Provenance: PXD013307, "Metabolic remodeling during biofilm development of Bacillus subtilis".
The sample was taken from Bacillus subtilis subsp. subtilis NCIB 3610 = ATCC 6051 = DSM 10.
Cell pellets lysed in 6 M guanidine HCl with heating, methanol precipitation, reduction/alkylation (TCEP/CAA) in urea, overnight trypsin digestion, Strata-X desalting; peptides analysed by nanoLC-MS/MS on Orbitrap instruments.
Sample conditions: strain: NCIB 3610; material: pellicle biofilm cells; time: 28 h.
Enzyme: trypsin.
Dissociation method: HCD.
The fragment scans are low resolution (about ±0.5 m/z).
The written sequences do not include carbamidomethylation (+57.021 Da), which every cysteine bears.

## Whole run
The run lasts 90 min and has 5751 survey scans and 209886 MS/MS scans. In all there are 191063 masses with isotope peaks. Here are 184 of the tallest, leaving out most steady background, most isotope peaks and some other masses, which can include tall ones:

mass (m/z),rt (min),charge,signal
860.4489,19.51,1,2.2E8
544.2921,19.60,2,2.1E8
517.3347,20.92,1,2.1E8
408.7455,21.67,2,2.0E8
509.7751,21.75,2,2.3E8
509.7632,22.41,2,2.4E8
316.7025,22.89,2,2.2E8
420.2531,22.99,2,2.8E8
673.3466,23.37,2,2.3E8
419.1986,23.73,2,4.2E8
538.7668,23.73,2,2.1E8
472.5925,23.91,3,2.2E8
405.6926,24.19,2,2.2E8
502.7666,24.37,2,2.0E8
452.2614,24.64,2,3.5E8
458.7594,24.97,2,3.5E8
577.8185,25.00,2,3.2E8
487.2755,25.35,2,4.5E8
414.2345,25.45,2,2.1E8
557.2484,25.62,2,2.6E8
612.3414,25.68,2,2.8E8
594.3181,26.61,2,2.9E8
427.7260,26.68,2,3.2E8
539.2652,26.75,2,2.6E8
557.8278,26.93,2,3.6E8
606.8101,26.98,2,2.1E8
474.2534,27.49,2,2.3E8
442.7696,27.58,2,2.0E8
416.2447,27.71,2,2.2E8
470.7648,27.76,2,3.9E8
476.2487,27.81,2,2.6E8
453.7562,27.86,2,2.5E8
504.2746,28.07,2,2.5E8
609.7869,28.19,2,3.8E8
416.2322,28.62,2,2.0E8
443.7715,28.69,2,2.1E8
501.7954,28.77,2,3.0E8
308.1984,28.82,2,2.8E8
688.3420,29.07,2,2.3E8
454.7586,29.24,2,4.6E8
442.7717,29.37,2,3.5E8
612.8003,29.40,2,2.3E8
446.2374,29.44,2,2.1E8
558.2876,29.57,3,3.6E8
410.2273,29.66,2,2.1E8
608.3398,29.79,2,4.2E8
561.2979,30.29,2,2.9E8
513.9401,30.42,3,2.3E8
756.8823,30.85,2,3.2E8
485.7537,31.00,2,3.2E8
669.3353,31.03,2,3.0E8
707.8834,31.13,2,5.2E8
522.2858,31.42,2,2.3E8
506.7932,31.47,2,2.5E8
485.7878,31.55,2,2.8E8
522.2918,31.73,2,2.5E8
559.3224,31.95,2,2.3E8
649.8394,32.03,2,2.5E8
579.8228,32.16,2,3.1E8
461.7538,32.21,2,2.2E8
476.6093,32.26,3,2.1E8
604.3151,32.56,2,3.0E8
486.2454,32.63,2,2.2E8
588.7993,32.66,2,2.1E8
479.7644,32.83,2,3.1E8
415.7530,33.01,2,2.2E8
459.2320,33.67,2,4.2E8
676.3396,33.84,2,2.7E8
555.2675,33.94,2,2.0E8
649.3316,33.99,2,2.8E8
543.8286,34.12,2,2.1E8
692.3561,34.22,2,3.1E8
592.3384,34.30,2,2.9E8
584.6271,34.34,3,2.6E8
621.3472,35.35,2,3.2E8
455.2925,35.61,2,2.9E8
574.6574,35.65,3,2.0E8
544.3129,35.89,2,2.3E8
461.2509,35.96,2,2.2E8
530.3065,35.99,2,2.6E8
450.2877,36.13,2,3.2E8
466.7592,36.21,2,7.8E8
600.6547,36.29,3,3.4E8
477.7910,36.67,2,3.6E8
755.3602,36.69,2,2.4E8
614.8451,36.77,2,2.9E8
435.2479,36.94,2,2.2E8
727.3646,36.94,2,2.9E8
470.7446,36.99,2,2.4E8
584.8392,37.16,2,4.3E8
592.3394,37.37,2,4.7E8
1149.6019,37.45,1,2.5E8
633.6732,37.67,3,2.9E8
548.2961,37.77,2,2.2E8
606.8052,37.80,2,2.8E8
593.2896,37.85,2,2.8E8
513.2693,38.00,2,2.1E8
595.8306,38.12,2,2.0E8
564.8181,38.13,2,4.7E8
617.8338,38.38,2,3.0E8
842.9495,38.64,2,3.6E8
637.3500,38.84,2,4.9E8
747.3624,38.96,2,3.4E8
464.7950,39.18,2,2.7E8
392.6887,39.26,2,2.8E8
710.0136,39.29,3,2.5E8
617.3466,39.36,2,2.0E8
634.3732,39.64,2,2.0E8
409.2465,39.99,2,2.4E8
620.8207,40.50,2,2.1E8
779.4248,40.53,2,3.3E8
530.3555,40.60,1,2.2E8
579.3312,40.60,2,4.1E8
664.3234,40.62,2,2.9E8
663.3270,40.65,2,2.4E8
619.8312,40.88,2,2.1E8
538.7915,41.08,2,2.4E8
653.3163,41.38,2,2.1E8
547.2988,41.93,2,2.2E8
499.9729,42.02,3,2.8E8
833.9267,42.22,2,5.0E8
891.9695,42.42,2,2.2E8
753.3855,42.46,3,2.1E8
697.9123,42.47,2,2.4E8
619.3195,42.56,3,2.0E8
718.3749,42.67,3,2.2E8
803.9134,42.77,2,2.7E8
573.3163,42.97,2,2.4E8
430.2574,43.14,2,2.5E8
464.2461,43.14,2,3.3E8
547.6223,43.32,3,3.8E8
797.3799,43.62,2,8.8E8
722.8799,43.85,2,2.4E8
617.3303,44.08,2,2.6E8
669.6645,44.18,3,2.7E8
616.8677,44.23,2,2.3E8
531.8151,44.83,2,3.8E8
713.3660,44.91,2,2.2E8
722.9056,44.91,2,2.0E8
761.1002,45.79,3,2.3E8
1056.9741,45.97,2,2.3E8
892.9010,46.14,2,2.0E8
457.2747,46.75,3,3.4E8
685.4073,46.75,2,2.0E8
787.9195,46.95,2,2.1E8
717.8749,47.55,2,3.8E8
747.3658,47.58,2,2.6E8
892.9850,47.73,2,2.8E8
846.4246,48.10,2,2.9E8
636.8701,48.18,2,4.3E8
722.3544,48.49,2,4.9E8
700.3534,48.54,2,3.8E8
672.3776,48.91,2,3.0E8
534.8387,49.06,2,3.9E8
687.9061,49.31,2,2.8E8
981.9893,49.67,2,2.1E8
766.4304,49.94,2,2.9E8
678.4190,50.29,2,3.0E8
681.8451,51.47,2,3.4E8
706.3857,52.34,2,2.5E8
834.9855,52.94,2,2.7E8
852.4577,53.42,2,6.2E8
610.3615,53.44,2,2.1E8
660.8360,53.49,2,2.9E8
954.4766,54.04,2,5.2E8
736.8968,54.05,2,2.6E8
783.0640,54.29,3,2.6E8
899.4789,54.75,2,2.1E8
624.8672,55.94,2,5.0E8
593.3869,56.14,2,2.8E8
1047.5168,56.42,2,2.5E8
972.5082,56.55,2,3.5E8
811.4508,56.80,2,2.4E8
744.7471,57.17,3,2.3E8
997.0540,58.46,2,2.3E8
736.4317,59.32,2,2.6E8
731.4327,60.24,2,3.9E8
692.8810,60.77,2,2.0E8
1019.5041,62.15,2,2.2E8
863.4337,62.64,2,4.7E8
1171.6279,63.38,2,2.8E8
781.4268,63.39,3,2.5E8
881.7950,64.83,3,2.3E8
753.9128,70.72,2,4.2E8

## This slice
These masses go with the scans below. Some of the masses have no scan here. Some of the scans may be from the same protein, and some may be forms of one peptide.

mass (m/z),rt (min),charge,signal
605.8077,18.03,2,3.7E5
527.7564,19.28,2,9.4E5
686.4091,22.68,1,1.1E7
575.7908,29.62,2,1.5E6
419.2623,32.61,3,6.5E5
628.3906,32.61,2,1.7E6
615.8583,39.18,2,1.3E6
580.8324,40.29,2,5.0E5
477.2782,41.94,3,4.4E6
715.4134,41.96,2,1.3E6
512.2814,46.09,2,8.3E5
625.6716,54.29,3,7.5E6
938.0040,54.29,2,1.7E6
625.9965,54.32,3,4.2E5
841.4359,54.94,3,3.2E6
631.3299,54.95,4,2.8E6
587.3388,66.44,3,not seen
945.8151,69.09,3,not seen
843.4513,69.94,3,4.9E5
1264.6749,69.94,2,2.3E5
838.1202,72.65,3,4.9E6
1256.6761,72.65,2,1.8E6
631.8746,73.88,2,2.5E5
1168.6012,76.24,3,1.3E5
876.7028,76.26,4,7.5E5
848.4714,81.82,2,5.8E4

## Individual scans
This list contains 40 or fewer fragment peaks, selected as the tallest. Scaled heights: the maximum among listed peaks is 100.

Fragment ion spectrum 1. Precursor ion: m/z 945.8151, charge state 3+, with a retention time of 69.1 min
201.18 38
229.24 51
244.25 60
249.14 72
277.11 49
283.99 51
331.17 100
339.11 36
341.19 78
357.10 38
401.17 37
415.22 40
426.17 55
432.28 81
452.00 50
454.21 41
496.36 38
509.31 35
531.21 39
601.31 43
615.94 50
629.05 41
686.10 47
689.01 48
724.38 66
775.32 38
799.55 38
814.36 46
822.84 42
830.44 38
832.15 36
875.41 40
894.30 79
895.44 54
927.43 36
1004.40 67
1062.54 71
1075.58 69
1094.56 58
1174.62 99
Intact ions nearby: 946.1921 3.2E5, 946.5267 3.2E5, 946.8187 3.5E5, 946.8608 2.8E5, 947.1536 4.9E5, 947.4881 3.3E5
Putative IDs:
1. LYPADSAFEIALSGAYASIGLYETPSK picked at isotope +1 [0.60]
2. anything else [0.40]
Source protein: Uncharacterized ABC transporter ATP-binding protein YlmA (ylmA, O31723), if the peptide is right
Interpreted peaks: a2 at 249.14 | b2 at 277.11 | y3 at 331.17 | y4 at 432.28 | y6 at 724.38 | y8 at 894.30 | y8+i at 895.44 | y10 at 1094.56

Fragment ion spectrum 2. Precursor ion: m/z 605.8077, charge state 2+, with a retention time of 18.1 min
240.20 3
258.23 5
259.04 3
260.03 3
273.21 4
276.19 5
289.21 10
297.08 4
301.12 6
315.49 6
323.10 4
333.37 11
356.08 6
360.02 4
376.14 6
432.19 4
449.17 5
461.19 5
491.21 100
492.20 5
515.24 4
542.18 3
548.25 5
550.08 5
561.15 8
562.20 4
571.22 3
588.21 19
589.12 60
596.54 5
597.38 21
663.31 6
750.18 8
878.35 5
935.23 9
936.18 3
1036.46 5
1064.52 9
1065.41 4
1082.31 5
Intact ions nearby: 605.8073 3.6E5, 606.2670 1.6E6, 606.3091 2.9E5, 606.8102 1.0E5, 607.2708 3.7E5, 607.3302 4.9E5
Putative IDs:
1. RYETLSQGEK [0.99]
Source protein: Uncharacterized ABC transporter ATP-binding protein YlmA (ylmA, O31723)
Interpreted peaks: y2-H2O at 258.23 | y2 at 276.19 | y3 at 333.37 | b3-NH3 at 432.19 | b3 at 449.17 | y4 at 461.19 | y5 at 548.25 | b4 at 550.08 | b5 at 663.31 | b6 at 750.18 | b7 at 878.35 | b8 at 935.23 | b8+i at 936.18 | b9 at 1064.52 | b9+i at 1065.41

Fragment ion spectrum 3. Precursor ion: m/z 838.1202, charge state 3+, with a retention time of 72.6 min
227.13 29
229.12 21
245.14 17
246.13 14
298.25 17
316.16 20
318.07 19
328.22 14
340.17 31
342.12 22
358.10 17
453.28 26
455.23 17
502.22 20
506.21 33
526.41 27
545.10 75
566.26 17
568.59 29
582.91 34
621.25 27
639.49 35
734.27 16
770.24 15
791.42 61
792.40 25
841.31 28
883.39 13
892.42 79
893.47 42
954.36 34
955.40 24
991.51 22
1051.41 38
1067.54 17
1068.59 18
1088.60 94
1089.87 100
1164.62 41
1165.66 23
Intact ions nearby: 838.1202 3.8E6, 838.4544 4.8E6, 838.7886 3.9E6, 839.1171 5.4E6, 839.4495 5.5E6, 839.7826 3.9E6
Putative IDs:
1. ALMADPELLILDEPVTGLDFIAR [0.99]
Source protein: Uncharacterized ABC transporter ATP-binding protein YlmA (ylmA, O31723)
Interpreted peaks: y2-NH3 at 229.12 | y2 at 246.13 | b3 at 316.16 | y3-NH3 at 342.12 | b5 at 502.22 | y4 at 506.21 | y5 at 621.25 | b12-H2O²⁺ at 639.49 | y6 at 734.27 | y7 at 791.42 | y7+i at 792.40 | b8 at 841.31 | y8 at 892.42 | y8+i at 893.47 | b9 at 954.36 | b9+i at 955.40 | y9 at 991.51 | b10 at 1067.54 | b20-H2O²⁺ at 1068.59 | y10 at 1088.60 | y21²⁺ at 1164.62

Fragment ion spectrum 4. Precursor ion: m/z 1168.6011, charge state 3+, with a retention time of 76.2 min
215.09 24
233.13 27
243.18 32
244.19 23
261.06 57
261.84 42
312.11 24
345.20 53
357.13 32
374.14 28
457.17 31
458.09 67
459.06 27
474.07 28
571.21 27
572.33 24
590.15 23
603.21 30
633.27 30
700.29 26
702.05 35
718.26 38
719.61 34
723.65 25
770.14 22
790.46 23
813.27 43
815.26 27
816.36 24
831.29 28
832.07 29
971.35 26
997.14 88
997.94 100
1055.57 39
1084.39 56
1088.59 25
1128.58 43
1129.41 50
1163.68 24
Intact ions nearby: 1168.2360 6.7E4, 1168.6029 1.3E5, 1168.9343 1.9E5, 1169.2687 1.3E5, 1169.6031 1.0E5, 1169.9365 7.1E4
Putative IDs:
1. EMLTDQILSAFFDTPIHVLWNQDRPFLTR [0.90]
Source protein: Uncharacterized ABC transporter ATP-binding protein YlmA (ylmA, O31723)
Interpreted peaks: a2 at 233.13 | b2 at 261.06 | b3 at 374.14 | b4-H2O at 457.17 | b5 at 590.15 | y5 at 633.27 | b6-H2O at 700.29 | b6 at 718.26 | y11²⁺ at 723.65 | b7 at 831.29 | b17-H2O²⁺ at 971.35 | y16²⁺ at 997.14 | y18²⁺ or y9-H2O at 1128.58

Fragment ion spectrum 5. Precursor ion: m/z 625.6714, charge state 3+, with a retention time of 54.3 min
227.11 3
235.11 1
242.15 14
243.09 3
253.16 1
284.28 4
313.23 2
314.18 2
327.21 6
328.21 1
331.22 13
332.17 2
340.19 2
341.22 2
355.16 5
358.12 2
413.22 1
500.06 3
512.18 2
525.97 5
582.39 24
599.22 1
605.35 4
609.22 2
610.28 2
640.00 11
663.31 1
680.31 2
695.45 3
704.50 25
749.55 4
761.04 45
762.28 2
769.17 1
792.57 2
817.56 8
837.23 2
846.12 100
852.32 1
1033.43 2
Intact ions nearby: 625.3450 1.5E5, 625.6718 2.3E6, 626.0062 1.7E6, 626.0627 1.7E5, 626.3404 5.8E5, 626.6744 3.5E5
Putative IDs:
1. AIGLLEDLGAIEYADRR [0.99]
Source protein: Uncharacterized ABC transporter ATP-binding protein YlmA (ylmA, O31723)
Interpreted peaks: b3 at 242.15 | y2-H2O at 313.23 | a4 at 327.21 | y2 at 331.22 | b4 at 355.16 | y9²⁺ at 525.97 | y10²⁺ at 582.39 | y11²⁺ at 640.00 | y12²⁺ at 704.50 | y13²⁺ at 761.04 | y14²⁺ at 817.56 | y15²⁺ at 846.12

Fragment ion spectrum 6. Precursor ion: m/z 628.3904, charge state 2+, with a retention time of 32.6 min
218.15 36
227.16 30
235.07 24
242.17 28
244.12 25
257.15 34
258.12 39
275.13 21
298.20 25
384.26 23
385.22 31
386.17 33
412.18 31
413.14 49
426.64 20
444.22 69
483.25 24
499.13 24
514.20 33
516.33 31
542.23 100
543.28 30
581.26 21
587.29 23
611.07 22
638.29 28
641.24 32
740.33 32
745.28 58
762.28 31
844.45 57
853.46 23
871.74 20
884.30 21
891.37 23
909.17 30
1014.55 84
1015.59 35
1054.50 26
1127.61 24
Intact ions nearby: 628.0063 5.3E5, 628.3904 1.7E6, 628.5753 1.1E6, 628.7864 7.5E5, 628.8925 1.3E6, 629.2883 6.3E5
Putative IDs:
1. KIGLVSAALQQK [0.99]
Source protein: Uncharacterized ABC transporter ATP-binding protein YlmA (ylmA, O31723)
Interpreted peaks: b2 at 242.17 | y2-H2O at 257.15 | y2 at 275.13 | a4 at 384.26 | y3-H2O at 385.22 | b4 at 412.18 | a5 at 483.25 | y4 at 516.33 | b6-NH3 at 581.26 | y5 at 587.29 | b8 at 740.33 | y7 at 745.28 | y8 at 844.45 | b9 at 853.46 | y10 at 1014.55 | y10+i at 1015.59 | y11 at 1127.61

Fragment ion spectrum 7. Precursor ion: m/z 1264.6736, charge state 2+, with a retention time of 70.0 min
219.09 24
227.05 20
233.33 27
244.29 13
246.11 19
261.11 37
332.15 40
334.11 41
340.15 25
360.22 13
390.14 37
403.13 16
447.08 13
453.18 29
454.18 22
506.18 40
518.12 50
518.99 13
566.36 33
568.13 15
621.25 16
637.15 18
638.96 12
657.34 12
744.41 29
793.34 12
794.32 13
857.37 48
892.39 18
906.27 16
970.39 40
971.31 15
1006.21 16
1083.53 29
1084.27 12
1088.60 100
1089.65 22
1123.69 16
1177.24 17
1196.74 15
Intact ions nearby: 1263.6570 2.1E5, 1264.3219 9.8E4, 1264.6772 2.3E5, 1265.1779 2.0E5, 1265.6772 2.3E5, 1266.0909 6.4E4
Compared with scan 3, the neutral mass is about 15.99 Da heavier. Recurring here: scan 3's y2, y4, y5, y8 and y10. Moved by the same mass: scan 3's b3 to 332.15, b5 to 518.12, b8 to 857.37, b9 to 970.39, b10 to 1083.53.
Putative IDs:
1. ALM[Oxidation]ADPELLILDEPVTGLDFIAR [0.99]
Source protein: Uncharacterized ABC transporter ATP-binding protein YlmA (ylmA, O31723)
Interpreted peaks: y2 at 246.11 | b3 at 332.15 | b4 at 403.13 | y4 at 506.18 | b5 at 518.12 | b5+i at 518.99 | y5 at 621.25 | b7 at 744.41 | b8 at 857.37 | y8 at 892.39 | b9 at 970.39 | b9+i at 971.31 | y18²⁺ at 1006.21 | b10 at 1083.53 | y10 at 1088.60 | y10+i at 1089.65 | b11 at 1196.74

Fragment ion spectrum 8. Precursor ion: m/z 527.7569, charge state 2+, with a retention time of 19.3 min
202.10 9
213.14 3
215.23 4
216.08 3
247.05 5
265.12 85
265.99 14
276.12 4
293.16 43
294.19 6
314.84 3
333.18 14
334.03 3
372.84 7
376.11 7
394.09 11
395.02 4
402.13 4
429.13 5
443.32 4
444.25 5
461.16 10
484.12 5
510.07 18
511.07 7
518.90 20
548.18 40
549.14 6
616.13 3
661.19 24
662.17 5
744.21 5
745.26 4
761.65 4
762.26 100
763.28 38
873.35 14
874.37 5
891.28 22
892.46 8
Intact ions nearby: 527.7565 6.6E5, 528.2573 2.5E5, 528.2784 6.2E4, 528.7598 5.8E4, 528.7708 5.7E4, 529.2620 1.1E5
Compared with scan 2, the neutral mass is about 156.10 Da lighter. The peaks in common include that scan's y2, y3, y4 and y5. Shifted by that mass: that scan's b3 to 293.16 (b2 here), b4 to 394.09 (b3 here).
Putative IDs:
1. YETLSQGEK [0.99]
Source protein: Uncharacterized ABC transporter ATP-binding protein YlmA (ylmA, O31723)
Interpreted peaks: a2 at 265.12 | y2 at 276.12 | b2 at 293.16 | y3 at 333.18 | b3-H2O at 376.11 | b3 at 394.09 | b3+i at 395.02 | y4-NH3 at 444.25 | y4 at 461.16 | precursor-H2O²⁺ at 518.90 | y5 at 548.18 | y5+i at 549.14 | y6 at 661.19 | y6+i at 662.17 | y7-H2O at 744.21 | y7 at 762.26 | y7+i at 763.28 | y8-H2O at 873.35 | y8 or b8-NH3 at 891.28

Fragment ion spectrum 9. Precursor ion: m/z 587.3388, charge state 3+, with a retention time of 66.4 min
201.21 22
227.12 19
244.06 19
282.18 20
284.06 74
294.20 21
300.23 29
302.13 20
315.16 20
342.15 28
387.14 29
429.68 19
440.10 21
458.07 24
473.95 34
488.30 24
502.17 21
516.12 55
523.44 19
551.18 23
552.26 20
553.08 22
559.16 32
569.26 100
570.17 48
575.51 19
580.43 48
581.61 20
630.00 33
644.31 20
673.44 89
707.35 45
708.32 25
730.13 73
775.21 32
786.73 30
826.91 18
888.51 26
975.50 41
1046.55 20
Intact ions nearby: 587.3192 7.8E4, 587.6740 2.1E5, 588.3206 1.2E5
Putative IDs:
1. STLLSVLASLMKPQSGK [0.99]
Source protein: Putative HMP/thiamine import ATP-binding protein YkoD (ykoD, O34362)
Interpreted peaks: b3-H2O at 284.06 | b3 at 302.13 | a4 or y11³⁺ at 387.14 | y9²⁺ at 488.30 | b5 at 502.17 | y5 at 516.12 | b11²⁺ at 559.16 | y11²⁺ at 580.43 | y12²⁺ at 630.00 | y6 at 644.31 | y13²⁺ at 673.44 | y14²⁺ at 730.13 | y7 at 775.21 | y15²⁺ at 786.73 | y8 at 888.51 | y9 at 975.50 | y10 at 1046.55

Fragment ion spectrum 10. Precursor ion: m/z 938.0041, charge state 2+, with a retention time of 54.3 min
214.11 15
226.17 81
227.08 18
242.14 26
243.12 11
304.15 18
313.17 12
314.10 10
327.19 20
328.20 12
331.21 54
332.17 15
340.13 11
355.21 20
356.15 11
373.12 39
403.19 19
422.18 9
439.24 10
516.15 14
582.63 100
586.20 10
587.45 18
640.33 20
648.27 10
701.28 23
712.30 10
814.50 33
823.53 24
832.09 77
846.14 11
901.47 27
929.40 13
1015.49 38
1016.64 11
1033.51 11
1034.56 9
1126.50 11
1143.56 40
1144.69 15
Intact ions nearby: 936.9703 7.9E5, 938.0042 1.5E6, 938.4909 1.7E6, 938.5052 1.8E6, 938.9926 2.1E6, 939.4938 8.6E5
Same neutral mass as scan 5, in a different charge state and at about the same time. The peaks in common include scan 5's b3, b4, y2, y10²⁺ and y15²⁺.
Putative IDs:
1. AIGLLEDLGAIEYADRR [0.90]
Source protein: Uncharacterized ABC transporter ATP-binding protein YlmA (ylmA, O31723)
Interpreted peaks: a3 at 214.11 | b3 at 242.14 | y2-H2O at 313.17 | a4 at 327.19 | y2 at 331.21 | b4 at 355.21 | y10²⁺ at 582.63 | b7 at 712.30 | y15²⁺ at 846.14 | y9-NH3 at 1033.51 | y9-NH3+i at 1034.56

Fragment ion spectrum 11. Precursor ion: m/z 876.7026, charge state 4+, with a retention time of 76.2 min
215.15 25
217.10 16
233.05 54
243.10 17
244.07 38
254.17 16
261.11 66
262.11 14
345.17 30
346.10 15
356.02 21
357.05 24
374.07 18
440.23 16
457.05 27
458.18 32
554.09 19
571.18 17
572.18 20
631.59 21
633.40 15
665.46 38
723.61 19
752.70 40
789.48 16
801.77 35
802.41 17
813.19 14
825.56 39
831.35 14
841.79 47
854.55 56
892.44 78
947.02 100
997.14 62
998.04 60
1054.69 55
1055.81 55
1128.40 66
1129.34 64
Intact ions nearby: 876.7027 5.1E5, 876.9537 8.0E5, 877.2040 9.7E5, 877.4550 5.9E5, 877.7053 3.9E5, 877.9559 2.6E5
Same neutral mass as scan 4, in a different charge state and at about the same time. Shared peaks include that scan's b2, b3, b7, y5, y11²⁺ and y16²⁺.
Putative IDs:
1. EMLTDQILSAFFDTPIHVLWNQDRPFLTR [0.99]
Source protein: Uncharacterized ABC transporter ATP-binding protein YlmA (ylmA, O31723)
Interpreted peaks: a2 at 233.05 | b2-H2O at 243.10 | b2 at 261.11 | b3-H2O at 356.02 | b3 at 374.07 | b5-H2O at 572.18 | y15³⁺ at 631.59 | y5 at 633.40 | y16³⁺ at 665.46 | y11²⁺ at 723.61 | y18³⁺ at 752.70 | y6 at 789.48 | y19³⁺ at 801.77 | b7 at 831.35 | y13²⁺ at 841.79 | y21³⁺ at 854.55 | y15²⁺ at 947.02 | y16²⁺ at 997.14 | y17²⁺ at 1054.69 | y18²⁺ at 1128.40

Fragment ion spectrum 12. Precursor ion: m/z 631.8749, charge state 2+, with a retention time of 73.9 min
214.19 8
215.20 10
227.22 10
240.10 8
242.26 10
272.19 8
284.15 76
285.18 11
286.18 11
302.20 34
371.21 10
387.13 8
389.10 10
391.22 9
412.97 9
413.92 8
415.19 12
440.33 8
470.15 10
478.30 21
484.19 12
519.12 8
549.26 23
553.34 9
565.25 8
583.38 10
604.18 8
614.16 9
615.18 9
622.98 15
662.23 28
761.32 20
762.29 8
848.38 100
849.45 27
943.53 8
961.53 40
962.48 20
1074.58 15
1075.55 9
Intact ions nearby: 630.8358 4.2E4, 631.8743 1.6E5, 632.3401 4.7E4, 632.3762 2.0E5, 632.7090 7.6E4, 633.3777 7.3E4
Against scan 9, this peptide measures about 497.26 Da lighter. Recurring here: scan 9's b3. Shifted by that mass: that scan's y8 to 391.22 (y3 here), y9 to 478.30 (y4 here), y10 to 549.26 (y5 here).
Putative IDs:
1. STLLSVLASLMK [0.99]
Source protein: Putative HMP/thiamine import ATP-binding protein YkoD (ykoD, O34362)
Interpreted peaks: b3-H2O at 284.15 | b3 at 302.20 | a4 at 387.13 | y3 at 391.22 | b4 at 415.19 | y4 at 478.30 | b5-H2O at 484.19 | y5 at 549.26 | b6-H2O at 583.38 | precursor-H2O²⁺ at 622.98 | y6 at 662.23 | y7 at 761.32 | y7+i at 762.29 | y8 at 848.38 | y8+i at 849.45 | y9-H2O at 943.53 | y9 at 961.53 | y9+i at 962.48 | y10 at 1074.58 | y10+i at 1075.55

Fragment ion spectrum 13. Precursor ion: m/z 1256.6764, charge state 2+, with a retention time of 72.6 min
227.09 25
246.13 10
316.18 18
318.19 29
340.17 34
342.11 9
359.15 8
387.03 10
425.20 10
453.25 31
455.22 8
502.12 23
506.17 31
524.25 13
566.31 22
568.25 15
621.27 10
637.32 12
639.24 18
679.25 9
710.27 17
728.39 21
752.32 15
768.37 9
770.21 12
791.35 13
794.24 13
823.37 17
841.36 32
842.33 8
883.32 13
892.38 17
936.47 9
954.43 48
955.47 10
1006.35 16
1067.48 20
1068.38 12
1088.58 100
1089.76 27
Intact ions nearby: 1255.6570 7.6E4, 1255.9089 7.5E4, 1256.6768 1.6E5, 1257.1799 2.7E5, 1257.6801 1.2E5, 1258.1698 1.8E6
Same neutral mass as scan 3, at another charge and at about the same time. Shared peaks include that scan's b9, b10, y2, y4, y5, y7, y8 and y10.
Putative IDs:
1. ALMADPELLILDEPVTGLDFIAR [0.99]
Source protein: Uncharacterized ABC transporter ATP-binding protein YlmA (ylmA, O31723)
Interpreted peaks: y2 at 246.13 | b3 at 316.18 | y3-NH3 at 342.11 | y3 at 359.15 | b4 at 387.03 | b5 at 502.12 | y4 at 506.17 | y5 at 621.27 | b7-H2O at 710.27 | b7 at 728.39 | y7 at 791.35 | b8-H2O at 823.37 | b8 at 841.36 | b8+i at 842.33 | y8 at 892.38 | b9-H2O at 936.47 | b9 at 954.43 | b9+i at 955.47 | b10 at 1067.48 | b10+i at 1068.38 | y10 at 1088.58 | y10+i at 1089.76

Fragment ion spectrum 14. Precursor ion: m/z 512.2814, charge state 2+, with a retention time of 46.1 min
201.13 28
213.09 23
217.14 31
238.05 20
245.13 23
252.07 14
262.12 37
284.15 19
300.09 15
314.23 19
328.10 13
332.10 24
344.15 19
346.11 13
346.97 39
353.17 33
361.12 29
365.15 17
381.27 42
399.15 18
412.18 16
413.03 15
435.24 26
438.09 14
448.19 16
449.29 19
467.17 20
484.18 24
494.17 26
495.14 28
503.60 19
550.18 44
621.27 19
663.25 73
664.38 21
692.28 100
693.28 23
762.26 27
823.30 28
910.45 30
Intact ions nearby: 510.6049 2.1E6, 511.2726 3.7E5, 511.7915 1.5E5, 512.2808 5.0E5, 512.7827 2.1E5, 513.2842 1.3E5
Putative IDs:
1. LSMPFTLSK [0.99]
Source protein: Putative HMP/thiamine import ATP-binding protein YkoD (ykoD, O34362)
Interpreted peaks: b2 at 201.13 | b3 at 332.10 | y3 or y6²⁺ at 346.97 | y4 at 448.19 | y6 at 692.28 | y6+i at 693.28 | y7 at 823.30 | y8 at 910.45

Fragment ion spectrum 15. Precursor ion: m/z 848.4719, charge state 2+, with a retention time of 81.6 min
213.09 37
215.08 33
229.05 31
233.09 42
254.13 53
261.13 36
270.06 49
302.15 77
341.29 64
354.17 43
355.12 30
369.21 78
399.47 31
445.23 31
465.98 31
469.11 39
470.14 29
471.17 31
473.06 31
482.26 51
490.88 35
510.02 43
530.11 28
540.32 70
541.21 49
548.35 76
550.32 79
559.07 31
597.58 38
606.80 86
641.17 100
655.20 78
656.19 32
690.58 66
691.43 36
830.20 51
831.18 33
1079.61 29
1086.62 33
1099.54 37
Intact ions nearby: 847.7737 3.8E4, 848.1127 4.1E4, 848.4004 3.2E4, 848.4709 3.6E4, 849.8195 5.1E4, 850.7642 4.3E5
Putative IDs: unknown

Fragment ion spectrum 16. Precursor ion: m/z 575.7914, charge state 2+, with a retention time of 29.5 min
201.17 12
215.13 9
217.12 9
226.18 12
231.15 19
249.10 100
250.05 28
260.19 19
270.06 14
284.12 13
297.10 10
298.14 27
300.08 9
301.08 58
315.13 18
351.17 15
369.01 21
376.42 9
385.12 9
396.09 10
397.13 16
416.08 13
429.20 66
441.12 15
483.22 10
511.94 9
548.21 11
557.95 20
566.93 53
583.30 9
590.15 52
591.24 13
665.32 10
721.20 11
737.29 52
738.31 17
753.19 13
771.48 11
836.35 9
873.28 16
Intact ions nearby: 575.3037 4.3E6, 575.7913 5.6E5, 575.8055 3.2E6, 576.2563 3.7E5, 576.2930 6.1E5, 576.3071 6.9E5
Putative IDs:
1. QGEVFGSGEIK [0.99]
Source protein: Uncharacterized ABC transporter ATP-binding protein YlmA (ylmA, O31723)
Interpreted peaks: y2 at 260.19 | b3-H2O at 297.10 | b3-NH3 at 298.14 | b3 at 315.13 | b4-H2O at 396.09 | b4-NH3 at 397.13 | y4-NH3 at 429.20 | y9²⁺ at 483.22 | y10²⁺ at 511.94 | precursor-H2O²⁺ at 566.93 | y6 at 590.15 | y6+i at 591.24 | y7 at 737.29 | y7+i at 738.31 | y8 at 836.35 | b9-H2O at 873.28

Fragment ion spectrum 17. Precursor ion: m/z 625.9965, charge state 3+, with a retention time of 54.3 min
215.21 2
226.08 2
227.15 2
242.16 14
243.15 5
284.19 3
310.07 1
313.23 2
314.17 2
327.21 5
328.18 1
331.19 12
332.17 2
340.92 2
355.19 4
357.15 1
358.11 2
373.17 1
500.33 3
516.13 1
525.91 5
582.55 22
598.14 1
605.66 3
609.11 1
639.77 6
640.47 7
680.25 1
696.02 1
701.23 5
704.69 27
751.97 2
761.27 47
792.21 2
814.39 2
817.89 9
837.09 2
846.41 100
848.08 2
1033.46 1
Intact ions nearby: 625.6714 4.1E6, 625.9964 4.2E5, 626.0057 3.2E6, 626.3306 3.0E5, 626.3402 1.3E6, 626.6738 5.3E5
Putative IDs: not identified

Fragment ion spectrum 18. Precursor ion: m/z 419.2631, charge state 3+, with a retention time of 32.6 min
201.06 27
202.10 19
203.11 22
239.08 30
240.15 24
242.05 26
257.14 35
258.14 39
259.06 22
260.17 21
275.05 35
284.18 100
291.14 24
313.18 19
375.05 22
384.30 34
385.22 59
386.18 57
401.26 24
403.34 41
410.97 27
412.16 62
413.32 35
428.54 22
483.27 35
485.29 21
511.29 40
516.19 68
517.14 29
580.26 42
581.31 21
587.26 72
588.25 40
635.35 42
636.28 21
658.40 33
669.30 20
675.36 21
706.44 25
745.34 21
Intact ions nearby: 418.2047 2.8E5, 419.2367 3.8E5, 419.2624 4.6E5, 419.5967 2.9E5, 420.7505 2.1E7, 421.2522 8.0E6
The same neutral mass as scan 6, at another charge and at about the same time. The peaks in common include scan 6's b2, b4, y2, y4, y5 and y7.
Putative IDs:
1. KIGLVSAALQQK [0.99]
Source protein: Uncharacterized ABC transporter ATP-binding protein YlmA (ylmA, O31723)
Interpreted peaks: b2 at 242.05 | y2 at 275.05 | b6-NH3²⁺ or b6-H2O²⁺ at 291.14 | b4 at 412.16 | b5 at 511.29 | y4 at 516.19 | y4+i at 517.14 | y5 at 587.26 | y6 at 658.40 | b7 at 669.30 | y7 at 745.34

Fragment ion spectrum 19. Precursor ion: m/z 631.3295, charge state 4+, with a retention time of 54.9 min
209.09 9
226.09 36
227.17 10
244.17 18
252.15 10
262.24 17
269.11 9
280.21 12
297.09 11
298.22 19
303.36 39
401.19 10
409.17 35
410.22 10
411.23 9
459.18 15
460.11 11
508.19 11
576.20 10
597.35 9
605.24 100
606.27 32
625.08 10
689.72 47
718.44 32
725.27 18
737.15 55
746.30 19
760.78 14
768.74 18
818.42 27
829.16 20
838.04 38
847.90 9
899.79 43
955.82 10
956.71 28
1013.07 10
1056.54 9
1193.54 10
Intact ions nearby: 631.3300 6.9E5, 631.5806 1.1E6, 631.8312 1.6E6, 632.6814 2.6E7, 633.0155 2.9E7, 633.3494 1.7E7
Putative IDs:
1. ENAPSILYVTHHAEEILPVFDK [0.99]
Source protein: Uncharacterized ABC transporter ATP-binding protein YlmA (ylmA, O31723)
Interpreted peaks: b2-H2O at 226.09 | b2 or y2-H2O at 244.17 | y2 at 262.24 | b3-H2O at 297.09 | y5²⁺ at 303.36 | y3 at 409.17 | y3+i at 410.22 | y4 at 508.19 | y5 at 605.24 | y5+i at 606.27 | y6 at 718.44 | b7 at 725.27 | y19³⁺ at 737.15 | y13²⁺ at 768.74 | y14²⁺ at 818.42 | y15²⁺ at 899.79 | y16²⁺ at 955.82 | y18²⁺ at 1056.54

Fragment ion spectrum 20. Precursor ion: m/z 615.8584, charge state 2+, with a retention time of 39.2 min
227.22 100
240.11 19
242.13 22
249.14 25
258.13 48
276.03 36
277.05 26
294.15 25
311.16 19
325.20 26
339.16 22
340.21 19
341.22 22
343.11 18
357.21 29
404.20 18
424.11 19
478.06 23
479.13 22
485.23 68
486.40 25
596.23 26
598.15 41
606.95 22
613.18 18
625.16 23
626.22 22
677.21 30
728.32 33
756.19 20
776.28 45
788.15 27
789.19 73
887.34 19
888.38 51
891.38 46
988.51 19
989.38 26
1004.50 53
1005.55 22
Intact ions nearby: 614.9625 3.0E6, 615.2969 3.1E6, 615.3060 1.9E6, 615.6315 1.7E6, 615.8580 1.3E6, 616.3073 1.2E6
Putative IDs:
1. ILLYDQPLQK [0.99]
Source protein: Putative HMP/thiamine import ATP-binding protein YkoD (ykoD, O34362)
Interpreted peaks: b2 at 227.22 | y2-NH3 at 258.13 | b3 at 340.21 | y4 at 485.23 | y4+i at 486.40 | y5-NH3 at 596.23 | precursor-H2O²⁺ at 606.95 | y5 at 613.18 | y6 at 728.32 | y7 at 891.38 | y8 at 1004.50 | y8+i at 1005.55

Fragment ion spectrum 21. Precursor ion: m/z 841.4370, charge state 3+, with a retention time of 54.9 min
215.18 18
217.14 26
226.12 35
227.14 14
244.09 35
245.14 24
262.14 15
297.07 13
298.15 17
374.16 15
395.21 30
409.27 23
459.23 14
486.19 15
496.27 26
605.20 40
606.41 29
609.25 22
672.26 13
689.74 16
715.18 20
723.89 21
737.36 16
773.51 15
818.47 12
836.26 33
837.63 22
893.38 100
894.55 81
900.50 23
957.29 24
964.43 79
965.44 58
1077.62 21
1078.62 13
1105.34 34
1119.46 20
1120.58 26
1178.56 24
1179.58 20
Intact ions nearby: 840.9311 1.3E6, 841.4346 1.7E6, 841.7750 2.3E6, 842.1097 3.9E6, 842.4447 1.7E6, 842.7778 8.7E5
The same neutral mass as scan 19, at another charge and at about the same time. The peaks in common include that scan's y2, y3 and y5.
Putative IDs:
1. ENAPSILYVTHHAEEILPVFDK [0.60]
2. anything else [0.40]
Source protein: Uncharacterized ABC transporter ATP-binding protein YlmA (ylmA, O31723), if the peptide is right
Interpreted peaks: b2-H2O at 226.12 | b2 at 244.09 | y2 at 262.14 | b3-H2O at 297.07 | b3-NH3 at 298.15 | b4-NH3 at 395.21 | y3 at 409.27 | y5 at 605.20 | b15-H2O²⁺ at 837.63

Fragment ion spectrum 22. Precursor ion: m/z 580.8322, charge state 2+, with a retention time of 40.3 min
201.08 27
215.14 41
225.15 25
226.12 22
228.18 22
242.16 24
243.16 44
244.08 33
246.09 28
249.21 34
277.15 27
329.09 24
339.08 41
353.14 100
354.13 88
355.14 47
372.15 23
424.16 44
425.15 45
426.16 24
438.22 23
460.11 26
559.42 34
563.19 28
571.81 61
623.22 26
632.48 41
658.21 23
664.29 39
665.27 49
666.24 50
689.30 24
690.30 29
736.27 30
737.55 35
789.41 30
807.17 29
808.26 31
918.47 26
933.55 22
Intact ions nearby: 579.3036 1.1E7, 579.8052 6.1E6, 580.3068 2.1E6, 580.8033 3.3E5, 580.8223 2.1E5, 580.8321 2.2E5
Putative IDs: unknown

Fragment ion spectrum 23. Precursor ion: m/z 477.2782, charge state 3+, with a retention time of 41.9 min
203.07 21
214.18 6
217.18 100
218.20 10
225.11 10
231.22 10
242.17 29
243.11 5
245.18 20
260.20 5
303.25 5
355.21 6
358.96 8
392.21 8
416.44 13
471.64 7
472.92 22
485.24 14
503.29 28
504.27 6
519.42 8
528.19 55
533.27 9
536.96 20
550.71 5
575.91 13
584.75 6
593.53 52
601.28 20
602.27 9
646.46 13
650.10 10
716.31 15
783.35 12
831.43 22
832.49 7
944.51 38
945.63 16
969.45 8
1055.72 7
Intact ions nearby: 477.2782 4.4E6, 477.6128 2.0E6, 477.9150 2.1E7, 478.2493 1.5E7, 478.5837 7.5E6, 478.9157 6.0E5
Putative IDs:
1. MILQLDNVSLKR [0.99]
Source protein: Uncharacterized ABC transporter ATP-binding protein YlmA (ylmA, O31723)
Interpreted peaks: a2 at 217.18 | b2 at 245.18 | y2 at 303.25 | y6²⁺ at 358.96 | y7²⁺ or y3 at 416.44 | y8²⁺ at 472.92 | y4-H2O at 485.24 | y4 at 503.29 | y4+i at 504.27 | y9-H2O²⁺ or y9-NH3²⁺ at 528.19 | y9²⁺ at 536.96 | y10²⁺ at 593.53 | y11²⁺ at 650.10 | y6 at 716.31 | y7 at 831.43 | y7+i at 832.49 | y8 at 944.51 | y8+i at 945.63

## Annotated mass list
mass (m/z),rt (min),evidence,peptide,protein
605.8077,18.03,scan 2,RYETLSQGEK,ylmA
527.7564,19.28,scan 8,YETLSQGEK,ylmA
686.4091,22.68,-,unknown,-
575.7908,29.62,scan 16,QGEVFGSGEIK,ylmA
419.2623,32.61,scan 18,KIGLVSAALQQK,ylmA
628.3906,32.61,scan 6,KIGLVSAALQQK,ylmA
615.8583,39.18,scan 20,ILLYDQPLQK,ykoD
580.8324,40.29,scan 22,unknown,-
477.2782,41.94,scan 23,MILQLDNVSLKR,ylmA
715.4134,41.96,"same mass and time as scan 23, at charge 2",MILQLDNVSLKR,ylmA
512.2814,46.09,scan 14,LSMPFTLSK,ykoD
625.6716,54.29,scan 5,AIGLLEDLGAIEYADRR,ylmA
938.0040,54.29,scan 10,AIGLLEDLGAIEYADRR,ylmA
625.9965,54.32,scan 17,unknown,-
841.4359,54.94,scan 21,ENAPSILYVTHHAEEILPVFDK (uncertain),"ylmA, if the peptide is right"
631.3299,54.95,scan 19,ENAPSILYVTHHAEEILPVFDK,ylmA
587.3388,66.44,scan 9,STLLSVLASLMKPQSGK,ykoD
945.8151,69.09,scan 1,LYPADSAFEIALSGAYASIGLYETPSK picked at isotope +1 (uncertain),"ylmA, if the peptide is right"
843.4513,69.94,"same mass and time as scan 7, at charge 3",ALM[Oxidation]ADPELLILDEPVTGLDFIAR,ylmA
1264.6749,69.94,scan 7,ALM[Oxidation]ADPELLILDEPVTGLDFIAR,ylmA
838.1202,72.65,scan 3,ALMADPELLILDEPVTGLDFIAR,ylmA
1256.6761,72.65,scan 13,ALMADPELLILDEPVTGLDFIAR,ylmA
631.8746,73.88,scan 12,STLLSVLASLMK,ykoD
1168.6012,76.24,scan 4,EMLTDQILSAFFDTPIHVLWNQDRPFLTR,ylmA
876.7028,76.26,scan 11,EMLTDQILSAFFDTPIHVLWNQDRPFLTR,ylmA
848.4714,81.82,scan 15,unknown,-

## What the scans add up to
- Scans 2, 3, 4, 5, 6, 7, 8, 10, 11, 13, 16, 18, 19 and 23: 9 peptides of Uncharacterized ABC transporter ATP-binding protein YlmA (ylmA, O31723). These scans cover residues 1-12, 78-89, 122-147, 155-177, 191-212 and 218-257 of its 264 residues. Scans 1 and 21 may belong here too.
- Scans 9, 12, 14 and 20: 4 peptides of Putative HMP/thiamine import ATP-binding protein YkoD (ykoD, O34362). These scans cover residues 262-270 and 334-360 of its 547 residues.